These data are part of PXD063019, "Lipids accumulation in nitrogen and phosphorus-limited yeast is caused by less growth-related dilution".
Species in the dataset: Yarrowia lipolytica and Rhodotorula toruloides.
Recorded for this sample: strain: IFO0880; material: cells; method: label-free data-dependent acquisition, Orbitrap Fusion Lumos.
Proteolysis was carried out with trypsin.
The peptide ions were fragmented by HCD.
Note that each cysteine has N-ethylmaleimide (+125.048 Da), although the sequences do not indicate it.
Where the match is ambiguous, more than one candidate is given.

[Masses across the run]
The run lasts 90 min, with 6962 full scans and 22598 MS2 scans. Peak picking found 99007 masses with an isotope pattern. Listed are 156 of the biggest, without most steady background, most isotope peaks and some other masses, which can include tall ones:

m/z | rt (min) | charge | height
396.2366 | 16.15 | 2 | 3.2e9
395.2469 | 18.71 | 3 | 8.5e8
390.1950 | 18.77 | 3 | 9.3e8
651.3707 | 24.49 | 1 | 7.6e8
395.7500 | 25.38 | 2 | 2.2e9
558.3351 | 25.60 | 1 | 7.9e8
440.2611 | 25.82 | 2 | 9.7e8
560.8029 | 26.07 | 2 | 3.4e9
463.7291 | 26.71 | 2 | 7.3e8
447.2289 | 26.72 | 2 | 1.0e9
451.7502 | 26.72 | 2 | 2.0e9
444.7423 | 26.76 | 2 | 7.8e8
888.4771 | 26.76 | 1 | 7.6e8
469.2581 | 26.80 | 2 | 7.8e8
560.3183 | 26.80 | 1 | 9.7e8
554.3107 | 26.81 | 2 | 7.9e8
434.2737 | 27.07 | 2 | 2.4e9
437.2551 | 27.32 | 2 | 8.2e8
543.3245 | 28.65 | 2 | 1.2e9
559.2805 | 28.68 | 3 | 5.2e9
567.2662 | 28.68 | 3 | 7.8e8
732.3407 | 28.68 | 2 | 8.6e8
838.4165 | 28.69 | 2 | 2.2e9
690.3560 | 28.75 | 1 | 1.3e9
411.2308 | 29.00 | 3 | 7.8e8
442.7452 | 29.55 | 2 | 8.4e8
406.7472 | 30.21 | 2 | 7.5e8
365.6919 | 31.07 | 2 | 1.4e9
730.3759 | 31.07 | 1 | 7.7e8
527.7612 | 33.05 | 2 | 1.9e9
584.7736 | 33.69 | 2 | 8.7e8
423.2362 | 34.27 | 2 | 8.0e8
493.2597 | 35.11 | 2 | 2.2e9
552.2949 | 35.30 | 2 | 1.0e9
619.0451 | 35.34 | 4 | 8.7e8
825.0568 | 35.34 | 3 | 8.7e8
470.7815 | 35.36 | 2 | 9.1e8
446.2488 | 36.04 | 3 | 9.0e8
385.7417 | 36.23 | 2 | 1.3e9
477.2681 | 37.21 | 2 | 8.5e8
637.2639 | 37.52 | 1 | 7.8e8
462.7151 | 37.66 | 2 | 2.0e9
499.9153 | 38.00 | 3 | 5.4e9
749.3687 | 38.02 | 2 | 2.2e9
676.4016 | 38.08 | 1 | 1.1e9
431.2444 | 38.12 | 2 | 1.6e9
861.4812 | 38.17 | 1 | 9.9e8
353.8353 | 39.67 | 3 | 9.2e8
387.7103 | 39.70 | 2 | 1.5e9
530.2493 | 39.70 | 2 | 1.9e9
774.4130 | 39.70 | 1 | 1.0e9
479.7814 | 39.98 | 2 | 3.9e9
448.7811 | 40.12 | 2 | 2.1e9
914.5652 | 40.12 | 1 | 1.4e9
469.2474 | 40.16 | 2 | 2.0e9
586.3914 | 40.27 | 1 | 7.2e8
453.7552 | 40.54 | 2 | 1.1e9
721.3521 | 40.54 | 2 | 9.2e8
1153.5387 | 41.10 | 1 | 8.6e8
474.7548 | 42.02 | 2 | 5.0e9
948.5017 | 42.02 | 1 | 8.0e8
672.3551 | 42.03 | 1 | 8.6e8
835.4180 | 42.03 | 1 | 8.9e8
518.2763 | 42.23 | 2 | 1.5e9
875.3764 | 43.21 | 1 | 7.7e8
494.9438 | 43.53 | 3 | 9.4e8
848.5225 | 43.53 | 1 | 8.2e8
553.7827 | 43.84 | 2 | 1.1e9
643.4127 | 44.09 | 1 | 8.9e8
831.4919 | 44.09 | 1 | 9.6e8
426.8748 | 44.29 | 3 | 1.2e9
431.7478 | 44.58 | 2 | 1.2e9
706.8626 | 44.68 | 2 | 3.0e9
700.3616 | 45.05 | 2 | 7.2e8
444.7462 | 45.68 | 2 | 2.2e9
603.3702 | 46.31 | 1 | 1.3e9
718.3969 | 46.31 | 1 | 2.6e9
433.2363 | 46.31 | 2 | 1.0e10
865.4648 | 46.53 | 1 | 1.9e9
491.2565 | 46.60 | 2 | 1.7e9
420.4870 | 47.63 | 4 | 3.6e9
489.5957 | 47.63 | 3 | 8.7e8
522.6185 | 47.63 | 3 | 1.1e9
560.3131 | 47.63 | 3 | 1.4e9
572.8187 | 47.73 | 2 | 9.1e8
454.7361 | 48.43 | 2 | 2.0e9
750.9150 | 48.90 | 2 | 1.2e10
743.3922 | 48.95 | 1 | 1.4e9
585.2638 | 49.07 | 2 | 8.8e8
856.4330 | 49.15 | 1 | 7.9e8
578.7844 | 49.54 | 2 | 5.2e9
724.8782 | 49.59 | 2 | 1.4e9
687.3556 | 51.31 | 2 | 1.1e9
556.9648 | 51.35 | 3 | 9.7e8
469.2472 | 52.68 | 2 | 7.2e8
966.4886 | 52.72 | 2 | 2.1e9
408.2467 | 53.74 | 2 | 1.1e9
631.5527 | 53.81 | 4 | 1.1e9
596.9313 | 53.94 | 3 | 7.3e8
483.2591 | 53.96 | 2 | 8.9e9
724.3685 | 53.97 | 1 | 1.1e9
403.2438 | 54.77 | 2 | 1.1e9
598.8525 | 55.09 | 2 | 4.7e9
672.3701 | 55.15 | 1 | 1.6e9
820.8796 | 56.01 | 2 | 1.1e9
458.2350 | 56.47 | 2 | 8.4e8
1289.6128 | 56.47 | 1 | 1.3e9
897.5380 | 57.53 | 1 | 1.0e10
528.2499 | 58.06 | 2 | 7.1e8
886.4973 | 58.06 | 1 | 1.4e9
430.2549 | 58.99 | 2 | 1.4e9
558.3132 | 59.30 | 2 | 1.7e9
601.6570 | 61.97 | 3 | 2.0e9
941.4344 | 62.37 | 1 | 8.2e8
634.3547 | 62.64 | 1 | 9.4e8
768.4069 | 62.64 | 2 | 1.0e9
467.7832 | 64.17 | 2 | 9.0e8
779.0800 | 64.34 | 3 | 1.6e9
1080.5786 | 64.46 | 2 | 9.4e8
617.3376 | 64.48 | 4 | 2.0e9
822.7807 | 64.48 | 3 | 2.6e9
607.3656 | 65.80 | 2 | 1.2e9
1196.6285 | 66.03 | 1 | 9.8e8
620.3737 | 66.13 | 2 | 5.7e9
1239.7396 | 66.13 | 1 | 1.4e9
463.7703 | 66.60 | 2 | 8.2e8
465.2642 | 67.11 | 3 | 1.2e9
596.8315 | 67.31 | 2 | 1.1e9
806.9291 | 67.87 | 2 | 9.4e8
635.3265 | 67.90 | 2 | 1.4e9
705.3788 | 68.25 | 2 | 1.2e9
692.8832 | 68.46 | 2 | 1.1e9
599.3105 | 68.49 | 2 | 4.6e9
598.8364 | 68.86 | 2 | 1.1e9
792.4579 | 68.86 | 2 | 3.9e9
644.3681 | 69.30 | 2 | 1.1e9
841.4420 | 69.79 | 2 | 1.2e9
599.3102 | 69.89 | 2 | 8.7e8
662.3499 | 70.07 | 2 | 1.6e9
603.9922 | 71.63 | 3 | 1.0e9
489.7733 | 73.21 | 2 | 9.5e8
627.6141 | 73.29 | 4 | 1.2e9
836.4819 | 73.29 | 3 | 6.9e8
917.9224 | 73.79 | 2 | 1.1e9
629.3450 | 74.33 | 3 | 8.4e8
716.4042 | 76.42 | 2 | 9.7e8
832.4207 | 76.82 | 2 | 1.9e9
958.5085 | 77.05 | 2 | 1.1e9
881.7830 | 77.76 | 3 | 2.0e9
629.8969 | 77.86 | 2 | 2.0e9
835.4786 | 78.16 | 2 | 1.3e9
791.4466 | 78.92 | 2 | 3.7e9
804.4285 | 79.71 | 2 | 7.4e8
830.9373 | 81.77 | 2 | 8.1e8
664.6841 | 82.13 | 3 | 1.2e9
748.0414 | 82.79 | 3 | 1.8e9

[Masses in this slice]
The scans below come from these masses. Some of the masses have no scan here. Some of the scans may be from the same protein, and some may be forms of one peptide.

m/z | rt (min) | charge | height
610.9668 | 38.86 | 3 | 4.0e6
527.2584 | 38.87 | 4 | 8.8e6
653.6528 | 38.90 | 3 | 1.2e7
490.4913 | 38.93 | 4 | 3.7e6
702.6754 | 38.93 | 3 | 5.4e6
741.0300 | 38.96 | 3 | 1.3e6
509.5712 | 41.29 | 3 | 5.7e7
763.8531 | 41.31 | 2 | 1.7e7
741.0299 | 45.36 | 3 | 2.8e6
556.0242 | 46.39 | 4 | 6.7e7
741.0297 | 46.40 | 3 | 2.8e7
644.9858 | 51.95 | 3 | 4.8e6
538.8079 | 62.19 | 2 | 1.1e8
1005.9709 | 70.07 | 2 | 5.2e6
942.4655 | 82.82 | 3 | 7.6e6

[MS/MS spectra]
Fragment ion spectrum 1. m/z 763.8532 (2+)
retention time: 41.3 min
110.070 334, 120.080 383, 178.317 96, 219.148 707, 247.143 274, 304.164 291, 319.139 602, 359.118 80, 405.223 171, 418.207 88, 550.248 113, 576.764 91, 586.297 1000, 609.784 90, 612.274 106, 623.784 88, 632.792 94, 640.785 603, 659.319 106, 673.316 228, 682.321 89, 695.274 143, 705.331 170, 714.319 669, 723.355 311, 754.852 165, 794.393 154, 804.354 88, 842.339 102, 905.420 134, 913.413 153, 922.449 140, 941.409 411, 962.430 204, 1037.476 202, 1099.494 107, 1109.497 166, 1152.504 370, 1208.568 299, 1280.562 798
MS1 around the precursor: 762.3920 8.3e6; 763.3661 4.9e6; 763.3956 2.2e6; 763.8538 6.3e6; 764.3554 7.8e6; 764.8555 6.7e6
Matched peaks: y2 +HY = 319.139; y3 +V = 418.207; y5 +PA = 586.297; y6 +H = 723.355; y7 +A = 794.393; y8 +Q = 922.449; y9 +D = 1037.476; y10 +D = 1152.504; y11^2 +A = 612.274; y12 +G = 1280.562; y12^2 = 640.785; y13^2 +F = 714.319; b2 +VF = 247.143; b3 +G = 304.164; b8 = 804.354; b9 +H = 941.409; b11 +PA = 1109.497; b12 +V = 1208.568; b13^2 +H = 673.316; y8-NH3 = 905.420; a2 = 219.148; a9 = 913.413; precursor-H2O^2 = 754.852; internal DDQ = 359.118; internal HPAV = 405.223; Imm-H = 110.070; Imm-F = 120.080
Candidate peptides: {"VFGADDQAHPAVHY": "99%"}

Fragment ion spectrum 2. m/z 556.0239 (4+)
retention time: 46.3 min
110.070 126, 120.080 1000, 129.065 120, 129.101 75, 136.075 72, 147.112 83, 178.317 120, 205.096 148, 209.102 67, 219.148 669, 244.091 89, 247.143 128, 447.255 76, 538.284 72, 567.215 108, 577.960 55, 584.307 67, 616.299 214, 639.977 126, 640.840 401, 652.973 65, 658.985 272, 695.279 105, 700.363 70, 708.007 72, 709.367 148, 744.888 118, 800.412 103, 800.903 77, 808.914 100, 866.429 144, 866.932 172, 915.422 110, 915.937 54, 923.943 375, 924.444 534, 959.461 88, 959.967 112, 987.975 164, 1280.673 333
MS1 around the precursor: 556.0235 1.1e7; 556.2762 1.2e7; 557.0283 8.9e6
Against scan 1, this peptide measures about 694.37 Da heavier. The peaks in common include that scan's b2. Moved by the same mass, divided by the ion's charge: scan 1's y5 to 1280.673 (y11 here), y11^2 to 959.461 (y17^2 here), y12^2 to 987.975 (y18^2 here).
Matched peaks: y1 +K = 147.112; y4 +NSV = 447.255; y5 +H = 584.307; y11 = 1280.673; y11^2 = 640.840; y12^2 +H = 709.367; y13^2 +A = 744.888; y14^2 +Q = 808.914; y15^2 +D = 866.429; y15^3 = 577.960; y16^2 +D = 923.943; y16^3 = 616.299; y17^2 +A = 959.461; y17^3 = 639.977; y18^2 +G = 987.975; y18^3 = 658.985; y19^3 +F = 708.007; b2 +VF = 247.143; y1-H2O = 129.101; y12-H2O^2 = 700.363; y16-NH3^2 = 915.422; a2 = 219.148; internal GA = 129.065; internal FG = 205.096; internal AH = 209.102; internal DQ = 244.091; Imm-H = 110.070; Imm-F = 120.080; Imm-Y = 136.075; y15^2 isotope = 866.932; y16^2 isotope = 924.444; y17^2 isotope = 959.967
Candidate peptides: {"VFGADDQAHPAVH(+15.99)YLHNSVK": "60%", "VFGADDQAHPAVHYLH(+15.99)NSVK": "10%", "VFGADDQAHP(+15.99)AVHYLHNSVK": "5%"}
Localization is not certain.

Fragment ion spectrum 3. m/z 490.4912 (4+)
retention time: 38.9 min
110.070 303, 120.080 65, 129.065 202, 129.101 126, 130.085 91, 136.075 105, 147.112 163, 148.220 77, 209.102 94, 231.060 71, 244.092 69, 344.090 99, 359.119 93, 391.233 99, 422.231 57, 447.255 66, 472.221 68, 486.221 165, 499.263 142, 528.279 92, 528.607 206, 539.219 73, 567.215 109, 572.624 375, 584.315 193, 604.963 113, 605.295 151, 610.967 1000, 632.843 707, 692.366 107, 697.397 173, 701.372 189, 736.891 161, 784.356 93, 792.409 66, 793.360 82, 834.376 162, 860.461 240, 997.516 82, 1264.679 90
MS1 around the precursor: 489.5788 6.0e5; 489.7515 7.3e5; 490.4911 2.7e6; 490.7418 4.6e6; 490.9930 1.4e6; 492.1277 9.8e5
Matched peaks: y1 +K = 147.112; y4 +NSV = 447.255; y5 +H = 584.315; y6 +L = 697.397; y7 +Y = 860.461; y8 +H = 997.516; y8^2 = 499.263; y11 +PAV = 1264.679; y11^2 = 632.843; y11^3 = 422.231; y12^2 +H = 701.372; y13^2 +A = 736.891; y15^3 +DQ = 572.624; y16^3 +D = 610.967; b2 +GA = 129.065; b3 +D = 244.092; b4 +D = 359.119; y1-H2O = 129.101; y1-NH3 = 130.085; y12-H2O^2 = 692.366; y14-NH3^2 = 792.409; internal AH = 209.102; internal DD = 231.060; Imm-H = 110.070; Imm-Y = 136.075
Candidate peptides: {"GADDQAHPAVHYLHNSVK": "99%"}

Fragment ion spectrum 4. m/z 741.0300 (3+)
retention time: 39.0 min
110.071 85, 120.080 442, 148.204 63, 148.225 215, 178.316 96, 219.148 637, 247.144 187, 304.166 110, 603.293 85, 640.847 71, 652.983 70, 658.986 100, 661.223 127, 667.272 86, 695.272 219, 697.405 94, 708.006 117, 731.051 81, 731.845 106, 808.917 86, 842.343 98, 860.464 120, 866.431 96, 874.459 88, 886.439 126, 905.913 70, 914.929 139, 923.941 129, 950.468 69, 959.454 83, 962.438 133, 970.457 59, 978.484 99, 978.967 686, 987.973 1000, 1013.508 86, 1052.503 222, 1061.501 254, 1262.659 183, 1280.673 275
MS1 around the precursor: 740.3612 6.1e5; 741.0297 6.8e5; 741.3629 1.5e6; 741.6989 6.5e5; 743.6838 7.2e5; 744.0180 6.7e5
Relative to scan 1, the neutral mass is about 694.38 Da heavier. Shared peaks include scan 1's b2 and b3. Moved by the same mass, divided by the ion's charge: scan 1's y2 to 1013.508 (y8 here), y5 to 1280.673 (y11 here), y11^2 to 959.454 (y17^2 here), y12^2 to 987.973 (y18^2 here), y13^2 to 1061.501 (y19^2 here).
Matched peaks: y6 = 697.405; y7 +Y = 860.464; y8 +H(+15.99) = 1013.508; y11 +PAV = 1280.673; y11^2 = 640.847; y14^2 +QAH = 808.917; y15^2 +D = 866.431; y16^2 +D = 923.941; y17^2 +A = 959.454; y18^2 +G = 987.973; y18^3 = 658.986; y19^2 +F = 1061.501; y19^3 = 708.006; b2 +VF = 247.144; b3 +G = 304.166; y11-H2O = 1262.659; y16-H2O^2 = 914.929; y17-H2O^2 = 950.468; y18-H2O^2 = 978.967; y19-H2O^2 = 1052.503; a2 = 219.148; Imm-H = 110.071; Imm-F = 120.080
Candidate peptides: {"VFGADDQAHPAVH(+15.99)YLHNSVK": "90%"}

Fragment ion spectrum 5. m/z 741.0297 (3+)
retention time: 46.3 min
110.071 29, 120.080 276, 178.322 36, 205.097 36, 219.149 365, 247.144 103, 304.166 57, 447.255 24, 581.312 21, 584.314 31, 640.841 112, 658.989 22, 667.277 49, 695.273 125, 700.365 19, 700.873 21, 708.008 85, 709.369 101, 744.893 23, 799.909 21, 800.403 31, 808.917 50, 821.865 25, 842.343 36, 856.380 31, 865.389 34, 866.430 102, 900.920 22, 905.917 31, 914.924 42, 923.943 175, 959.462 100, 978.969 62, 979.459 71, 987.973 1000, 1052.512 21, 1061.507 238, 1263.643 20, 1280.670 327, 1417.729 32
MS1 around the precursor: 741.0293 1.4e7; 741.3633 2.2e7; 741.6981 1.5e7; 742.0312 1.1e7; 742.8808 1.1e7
Same precursor as scan 4, but 7 min later. Recurring here: scan 4's y14^2, y15^2, y16^2, y17^2, y18^2, y18^3, y19^2 and y19^3.
Matched peaks: y4 = 447.255; y5 +H = 584.314; y11 = 1280.670; y11^2 = 640.841; y12 +H = 1417.729; y12^2 = 709.369; y13^2 +A = 744.893; y14^2 +Q = 808.917; y15^2 +D = 866.430; y16^2 +D = 923.943; y17^2 +A = 959.462; y18^2 +G = 987.973; y18^3 = 658.989; y19^2 +F = 1061.507; y19^3 = 708.008; b2 +VF = 247.144; b3 +G = 304.166; y11-NH3 = 1263.643; y12-H2O^2 = 700.365; y14-H2O^2 = 799.909; y14-NH3^2 = 800.403; y18-H2O^2 = 978.969; a2 = 219.149; internal FG = 205.097; Imm-H = 110.071; Imm-F = 120.080
Candidate peptides: {"VFGADDQAHPAVH(+15.99)YLHNSVK": "60%", "VFGADDQAHP(+15.99)AVHYLHNSVK": "5%"}
Localization is not certain.

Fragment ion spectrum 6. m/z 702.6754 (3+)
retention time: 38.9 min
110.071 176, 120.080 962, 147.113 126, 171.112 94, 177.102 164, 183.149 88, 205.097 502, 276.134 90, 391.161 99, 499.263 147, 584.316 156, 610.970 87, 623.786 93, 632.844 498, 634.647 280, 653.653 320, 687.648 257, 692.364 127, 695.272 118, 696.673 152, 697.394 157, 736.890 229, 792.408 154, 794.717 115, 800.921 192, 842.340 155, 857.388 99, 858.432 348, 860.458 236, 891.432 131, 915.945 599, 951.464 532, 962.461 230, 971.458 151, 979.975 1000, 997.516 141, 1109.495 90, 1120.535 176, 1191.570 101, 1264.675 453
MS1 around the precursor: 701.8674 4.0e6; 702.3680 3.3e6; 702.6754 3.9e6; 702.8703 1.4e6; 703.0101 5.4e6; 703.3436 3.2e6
Compared with scan 3, this peptide measures about 147.07 Da heavier. The two peak together, so the shorter may have broken off the longer in the ion source. The peaks in common include scan 3's y6, y7, y8, y8^2, y11, y11^2, y13^2 and y16^3. Shifted by that mass: that scan's b2 to 276.134 (b3 here), b3 to 391.161 (b4 here).
Matched peaks: y1 +K = 147.113; y5 = 584.316; y6 +L = 697.394; y7 +Y = 860.458; y8 +H = 997.516; y8^2 = 499.263; y11 +PAV = 1264.675; y11^2 = 632.844; y13^2 +AH = 736.890; y14^2 +Q = 800.921; y15^2 +D = 858.432; y16^2 +D = 915.945; y16^3 = 610.970; y17^2 +A = 951.464; y17^3 = 634.647; y18^2 +G = 979.975; y18^3 = 653.653; b2 +FG = 205.097; b3 +A = 276.134; b4 +D = 391.161; b8 = 842.340; b11 +PAV = 1109.495; b12^2 +H = 623.786; y12-H2O^2 = 692.364; y14-NH3^2 = 792.408; b18-H2O^2 = 971.458; a2 = 177.102; precursor-H2O^3 = 696.673; internal AV = 171.112; Imm-H = 110.071; Imm-F = 120.080
Candidate peptides: {"FGADDQAHPAVHYLHNSVK": "99%"}

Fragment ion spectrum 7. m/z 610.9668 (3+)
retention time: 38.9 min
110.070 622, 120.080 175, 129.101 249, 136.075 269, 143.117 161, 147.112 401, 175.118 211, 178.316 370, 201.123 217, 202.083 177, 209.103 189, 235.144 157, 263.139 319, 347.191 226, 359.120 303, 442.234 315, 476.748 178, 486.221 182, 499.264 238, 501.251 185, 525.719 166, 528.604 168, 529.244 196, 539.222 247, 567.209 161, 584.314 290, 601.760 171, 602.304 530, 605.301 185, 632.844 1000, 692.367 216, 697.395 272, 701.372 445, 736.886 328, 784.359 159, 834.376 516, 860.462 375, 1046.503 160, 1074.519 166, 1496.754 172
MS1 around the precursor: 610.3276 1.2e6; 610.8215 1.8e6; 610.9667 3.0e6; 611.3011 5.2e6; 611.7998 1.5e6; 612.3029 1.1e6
Relative to scan 3, this peptide measures about 128.06 Da lighter. The peaks in common include that scan's y1, y5, y6, y7, y8^2, y11^2, y12^2 and y13^2.
Matched peaks: y1 +K = 147.112; y5 = 584.314; y6 +L = 697.395; y7 +Y = 860.462; y8^2 +H = 499.264; y11^2 +PAV = 632.844; y12^2 +H = 701.372; y13^2 +A = 736.886; b3 +DDQ = 359.120; b5 +AH = 567.209; b8 +PAV = 834.376; b9^2 +H = 486.221; y1-H2O = 129.101; y12-H2O^2 = 692.367; b14-H2O^2 = 784.359; a5 = 539.222; precursor-NH3^3 = 605.301; internal NS = 202.083; internal AH = 209.103; Imm-H = 110.070; Imm-Y = 136.075
Candidate peptides: {"DDQAHPAVHYLHNSVK": "99%"}

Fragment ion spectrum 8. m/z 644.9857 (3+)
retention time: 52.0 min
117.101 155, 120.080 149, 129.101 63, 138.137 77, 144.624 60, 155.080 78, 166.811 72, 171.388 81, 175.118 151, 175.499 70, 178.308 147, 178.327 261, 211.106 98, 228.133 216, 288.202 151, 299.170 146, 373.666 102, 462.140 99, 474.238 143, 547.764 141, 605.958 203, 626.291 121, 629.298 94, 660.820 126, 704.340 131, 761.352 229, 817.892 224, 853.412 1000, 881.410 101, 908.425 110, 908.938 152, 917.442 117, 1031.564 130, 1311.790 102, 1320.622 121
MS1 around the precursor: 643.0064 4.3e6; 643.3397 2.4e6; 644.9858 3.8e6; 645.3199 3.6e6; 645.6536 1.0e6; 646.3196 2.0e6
Matched peaks: y1 +R = 175.118; y2 +L = 288.202; y8^2 = 547.764; y10 +PE = 1320.622; y10^2 = 660.820; y11^2 +S = 704.340; y12^2 +N = 761.352; y13^2 +I = 817.892; y14^2 +A = 853.412; y15^2 +Q = 917.442; b2 +VQ = 228.133; b3 +A = 299.170; y15-H2O^2 = 908.425; y15-NH3^2 = 908.938; b2-NH3 = 211.106
Candidate peptides: {"VQAINSPEHYDYVELR": "99%"}

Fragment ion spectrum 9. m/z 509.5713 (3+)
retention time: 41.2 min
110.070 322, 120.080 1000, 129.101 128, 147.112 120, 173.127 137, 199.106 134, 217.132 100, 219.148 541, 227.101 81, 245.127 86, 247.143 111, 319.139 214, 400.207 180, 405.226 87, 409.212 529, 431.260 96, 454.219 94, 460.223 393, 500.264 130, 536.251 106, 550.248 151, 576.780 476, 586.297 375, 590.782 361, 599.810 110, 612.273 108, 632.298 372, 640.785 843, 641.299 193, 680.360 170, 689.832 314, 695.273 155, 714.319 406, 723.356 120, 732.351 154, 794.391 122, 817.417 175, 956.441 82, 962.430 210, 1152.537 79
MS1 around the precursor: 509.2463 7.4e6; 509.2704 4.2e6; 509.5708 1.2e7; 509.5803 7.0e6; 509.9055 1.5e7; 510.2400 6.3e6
The same neutral mass as scan 1, in a different charge state and at about the same time. Recurring here: scan 1's b2, y2, y5, y6, y7, y11^2, y12^2 and y13^2.
Matched peaks: y2 +HY = 319.139; y4^2 +AV = 245.127; y5 +P = 586.297; y6 +H = 723.356; y7 +A = 794.391; y11^2 = 612.273; y12^2 +G = 640.785; y13^2 +F = 714.319; b2 +VF = 247.143; a2 = 219.148; internal HPAV = 405.226; Imm-H = 110.070; Imm-F = 120.080
Candidate peptides: {"VFGADDQAHPAVHY": "99%"}

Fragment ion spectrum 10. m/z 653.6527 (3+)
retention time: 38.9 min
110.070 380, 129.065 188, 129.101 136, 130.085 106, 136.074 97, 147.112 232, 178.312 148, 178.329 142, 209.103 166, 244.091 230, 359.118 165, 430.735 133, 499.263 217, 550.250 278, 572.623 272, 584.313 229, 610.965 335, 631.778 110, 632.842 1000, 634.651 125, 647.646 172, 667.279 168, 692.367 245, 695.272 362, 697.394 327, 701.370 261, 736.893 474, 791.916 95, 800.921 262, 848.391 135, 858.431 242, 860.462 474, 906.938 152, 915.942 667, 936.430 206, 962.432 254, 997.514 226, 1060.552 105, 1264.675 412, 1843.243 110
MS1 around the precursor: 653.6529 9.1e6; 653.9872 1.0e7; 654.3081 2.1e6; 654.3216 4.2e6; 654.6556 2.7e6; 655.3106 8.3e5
The same neutral mass as scan 3, at another charge and at about the same time. Shared peaks include scan 3's y8, y8^2, y11, y11^2, y12^2, y13^2, y15^3 and y16^3.
Matched peaks: y1 +K = 147.112; y5 = 584.313; y6 +L = 697.394; y7 +Y = 860.462; y7^2 = 430.735; y8 +H = 997.514; y8^2 = 499.263; y11 +PAV = 1264.675; y11^2 = 632.842; y12^2 +H = 701.370; y13^2 +A = 736.893; y14^2 +Q = 800.921; y15^2 +D = 858.431; y15^3 = 572.623; y16^2 +D = 915.942; y16^3 = 610.965; b2 +GA = 129.065; b3 +D = 244.091; b4 +D = 359.118; b7 +QAH = 695.272; b10 +PAV = 962.432; b11^2 +H = 550.250; b12^2 +Y = 631.778; b17^2 = 906.938; y1-H2O = 129.101; y1-NH3 = 130.085; y12-H2O^2 = 692.367; y14-H2O^2 = 791.916; b16-H2O^2 = 848.391; a7 = 667.279; precursor-H2O^3 = 647.646; internal AH = 209.103; Imm-H = 110.070; Imm-Y = 136.074
Candidate peptides: {"GADDQAHPAVHYLHNSVK": "99%"}

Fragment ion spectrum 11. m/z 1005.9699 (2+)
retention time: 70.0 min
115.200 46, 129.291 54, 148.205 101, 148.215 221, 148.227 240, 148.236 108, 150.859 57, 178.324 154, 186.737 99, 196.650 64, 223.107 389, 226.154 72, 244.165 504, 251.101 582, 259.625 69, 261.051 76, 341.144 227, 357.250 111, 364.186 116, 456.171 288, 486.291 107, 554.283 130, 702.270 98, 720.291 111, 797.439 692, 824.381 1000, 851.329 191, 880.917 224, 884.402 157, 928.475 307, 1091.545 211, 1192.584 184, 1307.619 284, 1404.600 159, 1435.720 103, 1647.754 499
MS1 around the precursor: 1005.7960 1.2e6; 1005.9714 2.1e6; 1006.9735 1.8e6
Matched peaks: y2 +PK = 244.165; y3 +I = 357.250; y4 +E = 486.291; y7 +PVD = 797.439; y8 +M = 928.475; y9 +Y = 1091.545; y10 +T = 1192.584; y11 +D = 1307.619; y14 +PDQ = 1647.754; y14^2 = 824.381; y15^2 +I = 880.917; b2 +SY = 251.101; b3 +I = 364.186; y2-H2O = 226.154; a2 = 223.107; internal PDQ = 341.144; internal PDQD = 456.171; internal PVDEI = 554.283
Candidate peptides: {"SYIPDQDTYMPVDEIPK": "99%"}

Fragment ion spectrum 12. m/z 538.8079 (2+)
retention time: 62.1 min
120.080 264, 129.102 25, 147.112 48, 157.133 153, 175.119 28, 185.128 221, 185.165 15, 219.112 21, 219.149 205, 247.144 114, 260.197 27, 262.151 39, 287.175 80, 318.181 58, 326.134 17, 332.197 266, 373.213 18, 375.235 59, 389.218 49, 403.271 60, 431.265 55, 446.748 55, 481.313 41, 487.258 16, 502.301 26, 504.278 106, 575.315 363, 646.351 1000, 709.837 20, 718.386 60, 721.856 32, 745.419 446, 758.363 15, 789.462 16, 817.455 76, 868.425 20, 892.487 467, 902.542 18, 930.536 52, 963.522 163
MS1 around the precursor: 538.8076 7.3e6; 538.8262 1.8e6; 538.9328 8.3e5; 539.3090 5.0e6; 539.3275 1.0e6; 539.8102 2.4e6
Matched peaks: y1 +R = 175.119; y2 +S = 262.151; y3 +L = 375.235; y4 +E = 504.278; y5 +A = 575.315; y6 +A = 646.351; y7 +V = 745.419; y7^2 = 373.213; y8 +F = 892.487; y8^2 = 446.748; y9 +A = 963.522; b2 +LA = 185.128; b3 +F = 332.197; b4 +V = 431.265; b5 +A = 502.301; a2 = 157.133; a4 = 403.271; internal AF = 219.112; internal FV-CO = 219.149; internal FV = 247.144; internal AFV = 318.181; internal AFVA = 389.218; Imm-F = 120.080
Candidate peptides: {"LAFVAAELSR": "99%"}

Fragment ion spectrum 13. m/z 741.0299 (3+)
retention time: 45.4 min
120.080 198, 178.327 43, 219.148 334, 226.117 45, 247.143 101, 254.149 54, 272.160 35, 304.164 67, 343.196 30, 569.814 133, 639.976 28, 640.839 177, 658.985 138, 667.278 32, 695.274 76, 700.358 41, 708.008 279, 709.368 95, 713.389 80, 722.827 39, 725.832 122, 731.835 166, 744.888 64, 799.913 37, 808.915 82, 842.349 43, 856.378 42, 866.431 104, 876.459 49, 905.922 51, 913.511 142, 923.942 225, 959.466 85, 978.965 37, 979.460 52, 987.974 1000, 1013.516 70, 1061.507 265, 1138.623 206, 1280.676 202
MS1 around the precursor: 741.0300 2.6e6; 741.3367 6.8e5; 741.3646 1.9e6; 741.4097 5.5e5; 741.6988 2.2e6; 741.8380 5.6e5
Same precursor as scan 4, but 6 min later. A modification may sit on another residue here, which would move the fragments between the two sites. Shared peaks include scan 4's y14^2, y15^2, y16^2, y17^2, y18^2, y18^3, y19^2 and y19^3.
Matched peaks: y6 = 713.389; y7 +Y = 876.459; y8 +H = 1013.516; y11 +PAV = 1280.676; y11^2 = 640.839; y12^2 +H = 709.368; y13^2 +A = 744.888; y14^2 +Q = 808.915; y15^2 +D = 866.431; y16^2 +D = 923.942; y17^2 +A = 959.466; y17^3 = 639.976; y18^2 +G = 987.974; y18^3 = 658.985; y19^2 +F = 1061.507; y19^3 = 708.008; b2 +VF = 247.143; b3 +G = 304.164; y12-H2O^2 = 700.358; y14-H2O^2 = 799.913; y18-H2O^2 = 978.965; a2 = 219.148; Imm-F = 120.080; y18-H2O^2 isotope = 979.460
Candidate peptides: {"VFGADDQAHPAVHYLH(+15.99)NSVK": "55%"}

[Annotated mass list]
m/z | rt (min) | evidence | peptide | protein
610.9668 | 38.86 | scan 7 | DDQAHPAVHYLHNSVK | MET3
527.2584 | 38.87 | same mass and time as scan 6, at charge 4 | FGADDQAHPAVHYLHNSVK | MET3
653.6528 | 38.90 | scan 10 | GADDQAHPAVHYLHNSVK | MET3
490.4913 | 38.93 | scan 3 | GADDQAHPAVHYLHNSVK | MET3
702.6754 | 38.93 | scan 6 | FGADDQAHPAVHYLHNSVK | MET3
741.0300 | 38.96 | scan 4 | VFGADDQAHPAVH(+15.99)YLHNSVK | MET3
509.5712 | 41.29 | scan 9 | VFGADDQAHPAVHY | MET3
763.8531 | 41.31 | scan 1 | VFGADDQAHPAVHY | MET3
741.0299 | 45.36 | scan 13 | VFGADDQAHPAVHYLH(+15.99)NSVK (uncertain) | MET3, if the peptide is right
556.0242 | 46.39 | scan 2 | VFGADDQAHPAVH(+15.99)YLHNSVK (uncertain) | MET3, if the peptide is right
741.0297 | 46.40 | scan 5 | VFGADDQAHPAVH(+15.99)YLHNSVK (uncertain) | MET3, if the peptide is right
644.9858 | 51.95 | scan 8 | VQAINSPEHYDYVELR | MET3
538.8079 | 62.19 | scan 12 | LAFVAAELSR | MET3
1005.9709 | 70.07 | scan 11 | SYIPDQDTYMPVDEIPK | MET3
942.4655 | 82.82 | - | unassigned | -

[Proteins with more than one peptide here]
- Scans 1, 3, 4, 6, 7, 8, 9, 10, 11 and 12: 8 peptides of Sulfate adenylyltransferase (MET3, A0A061AY81). These scans cover residues 134-153, 161-176, 335-351 and 459-468 of its 579 residues. Scans 2, 5 and 13 may belong here too.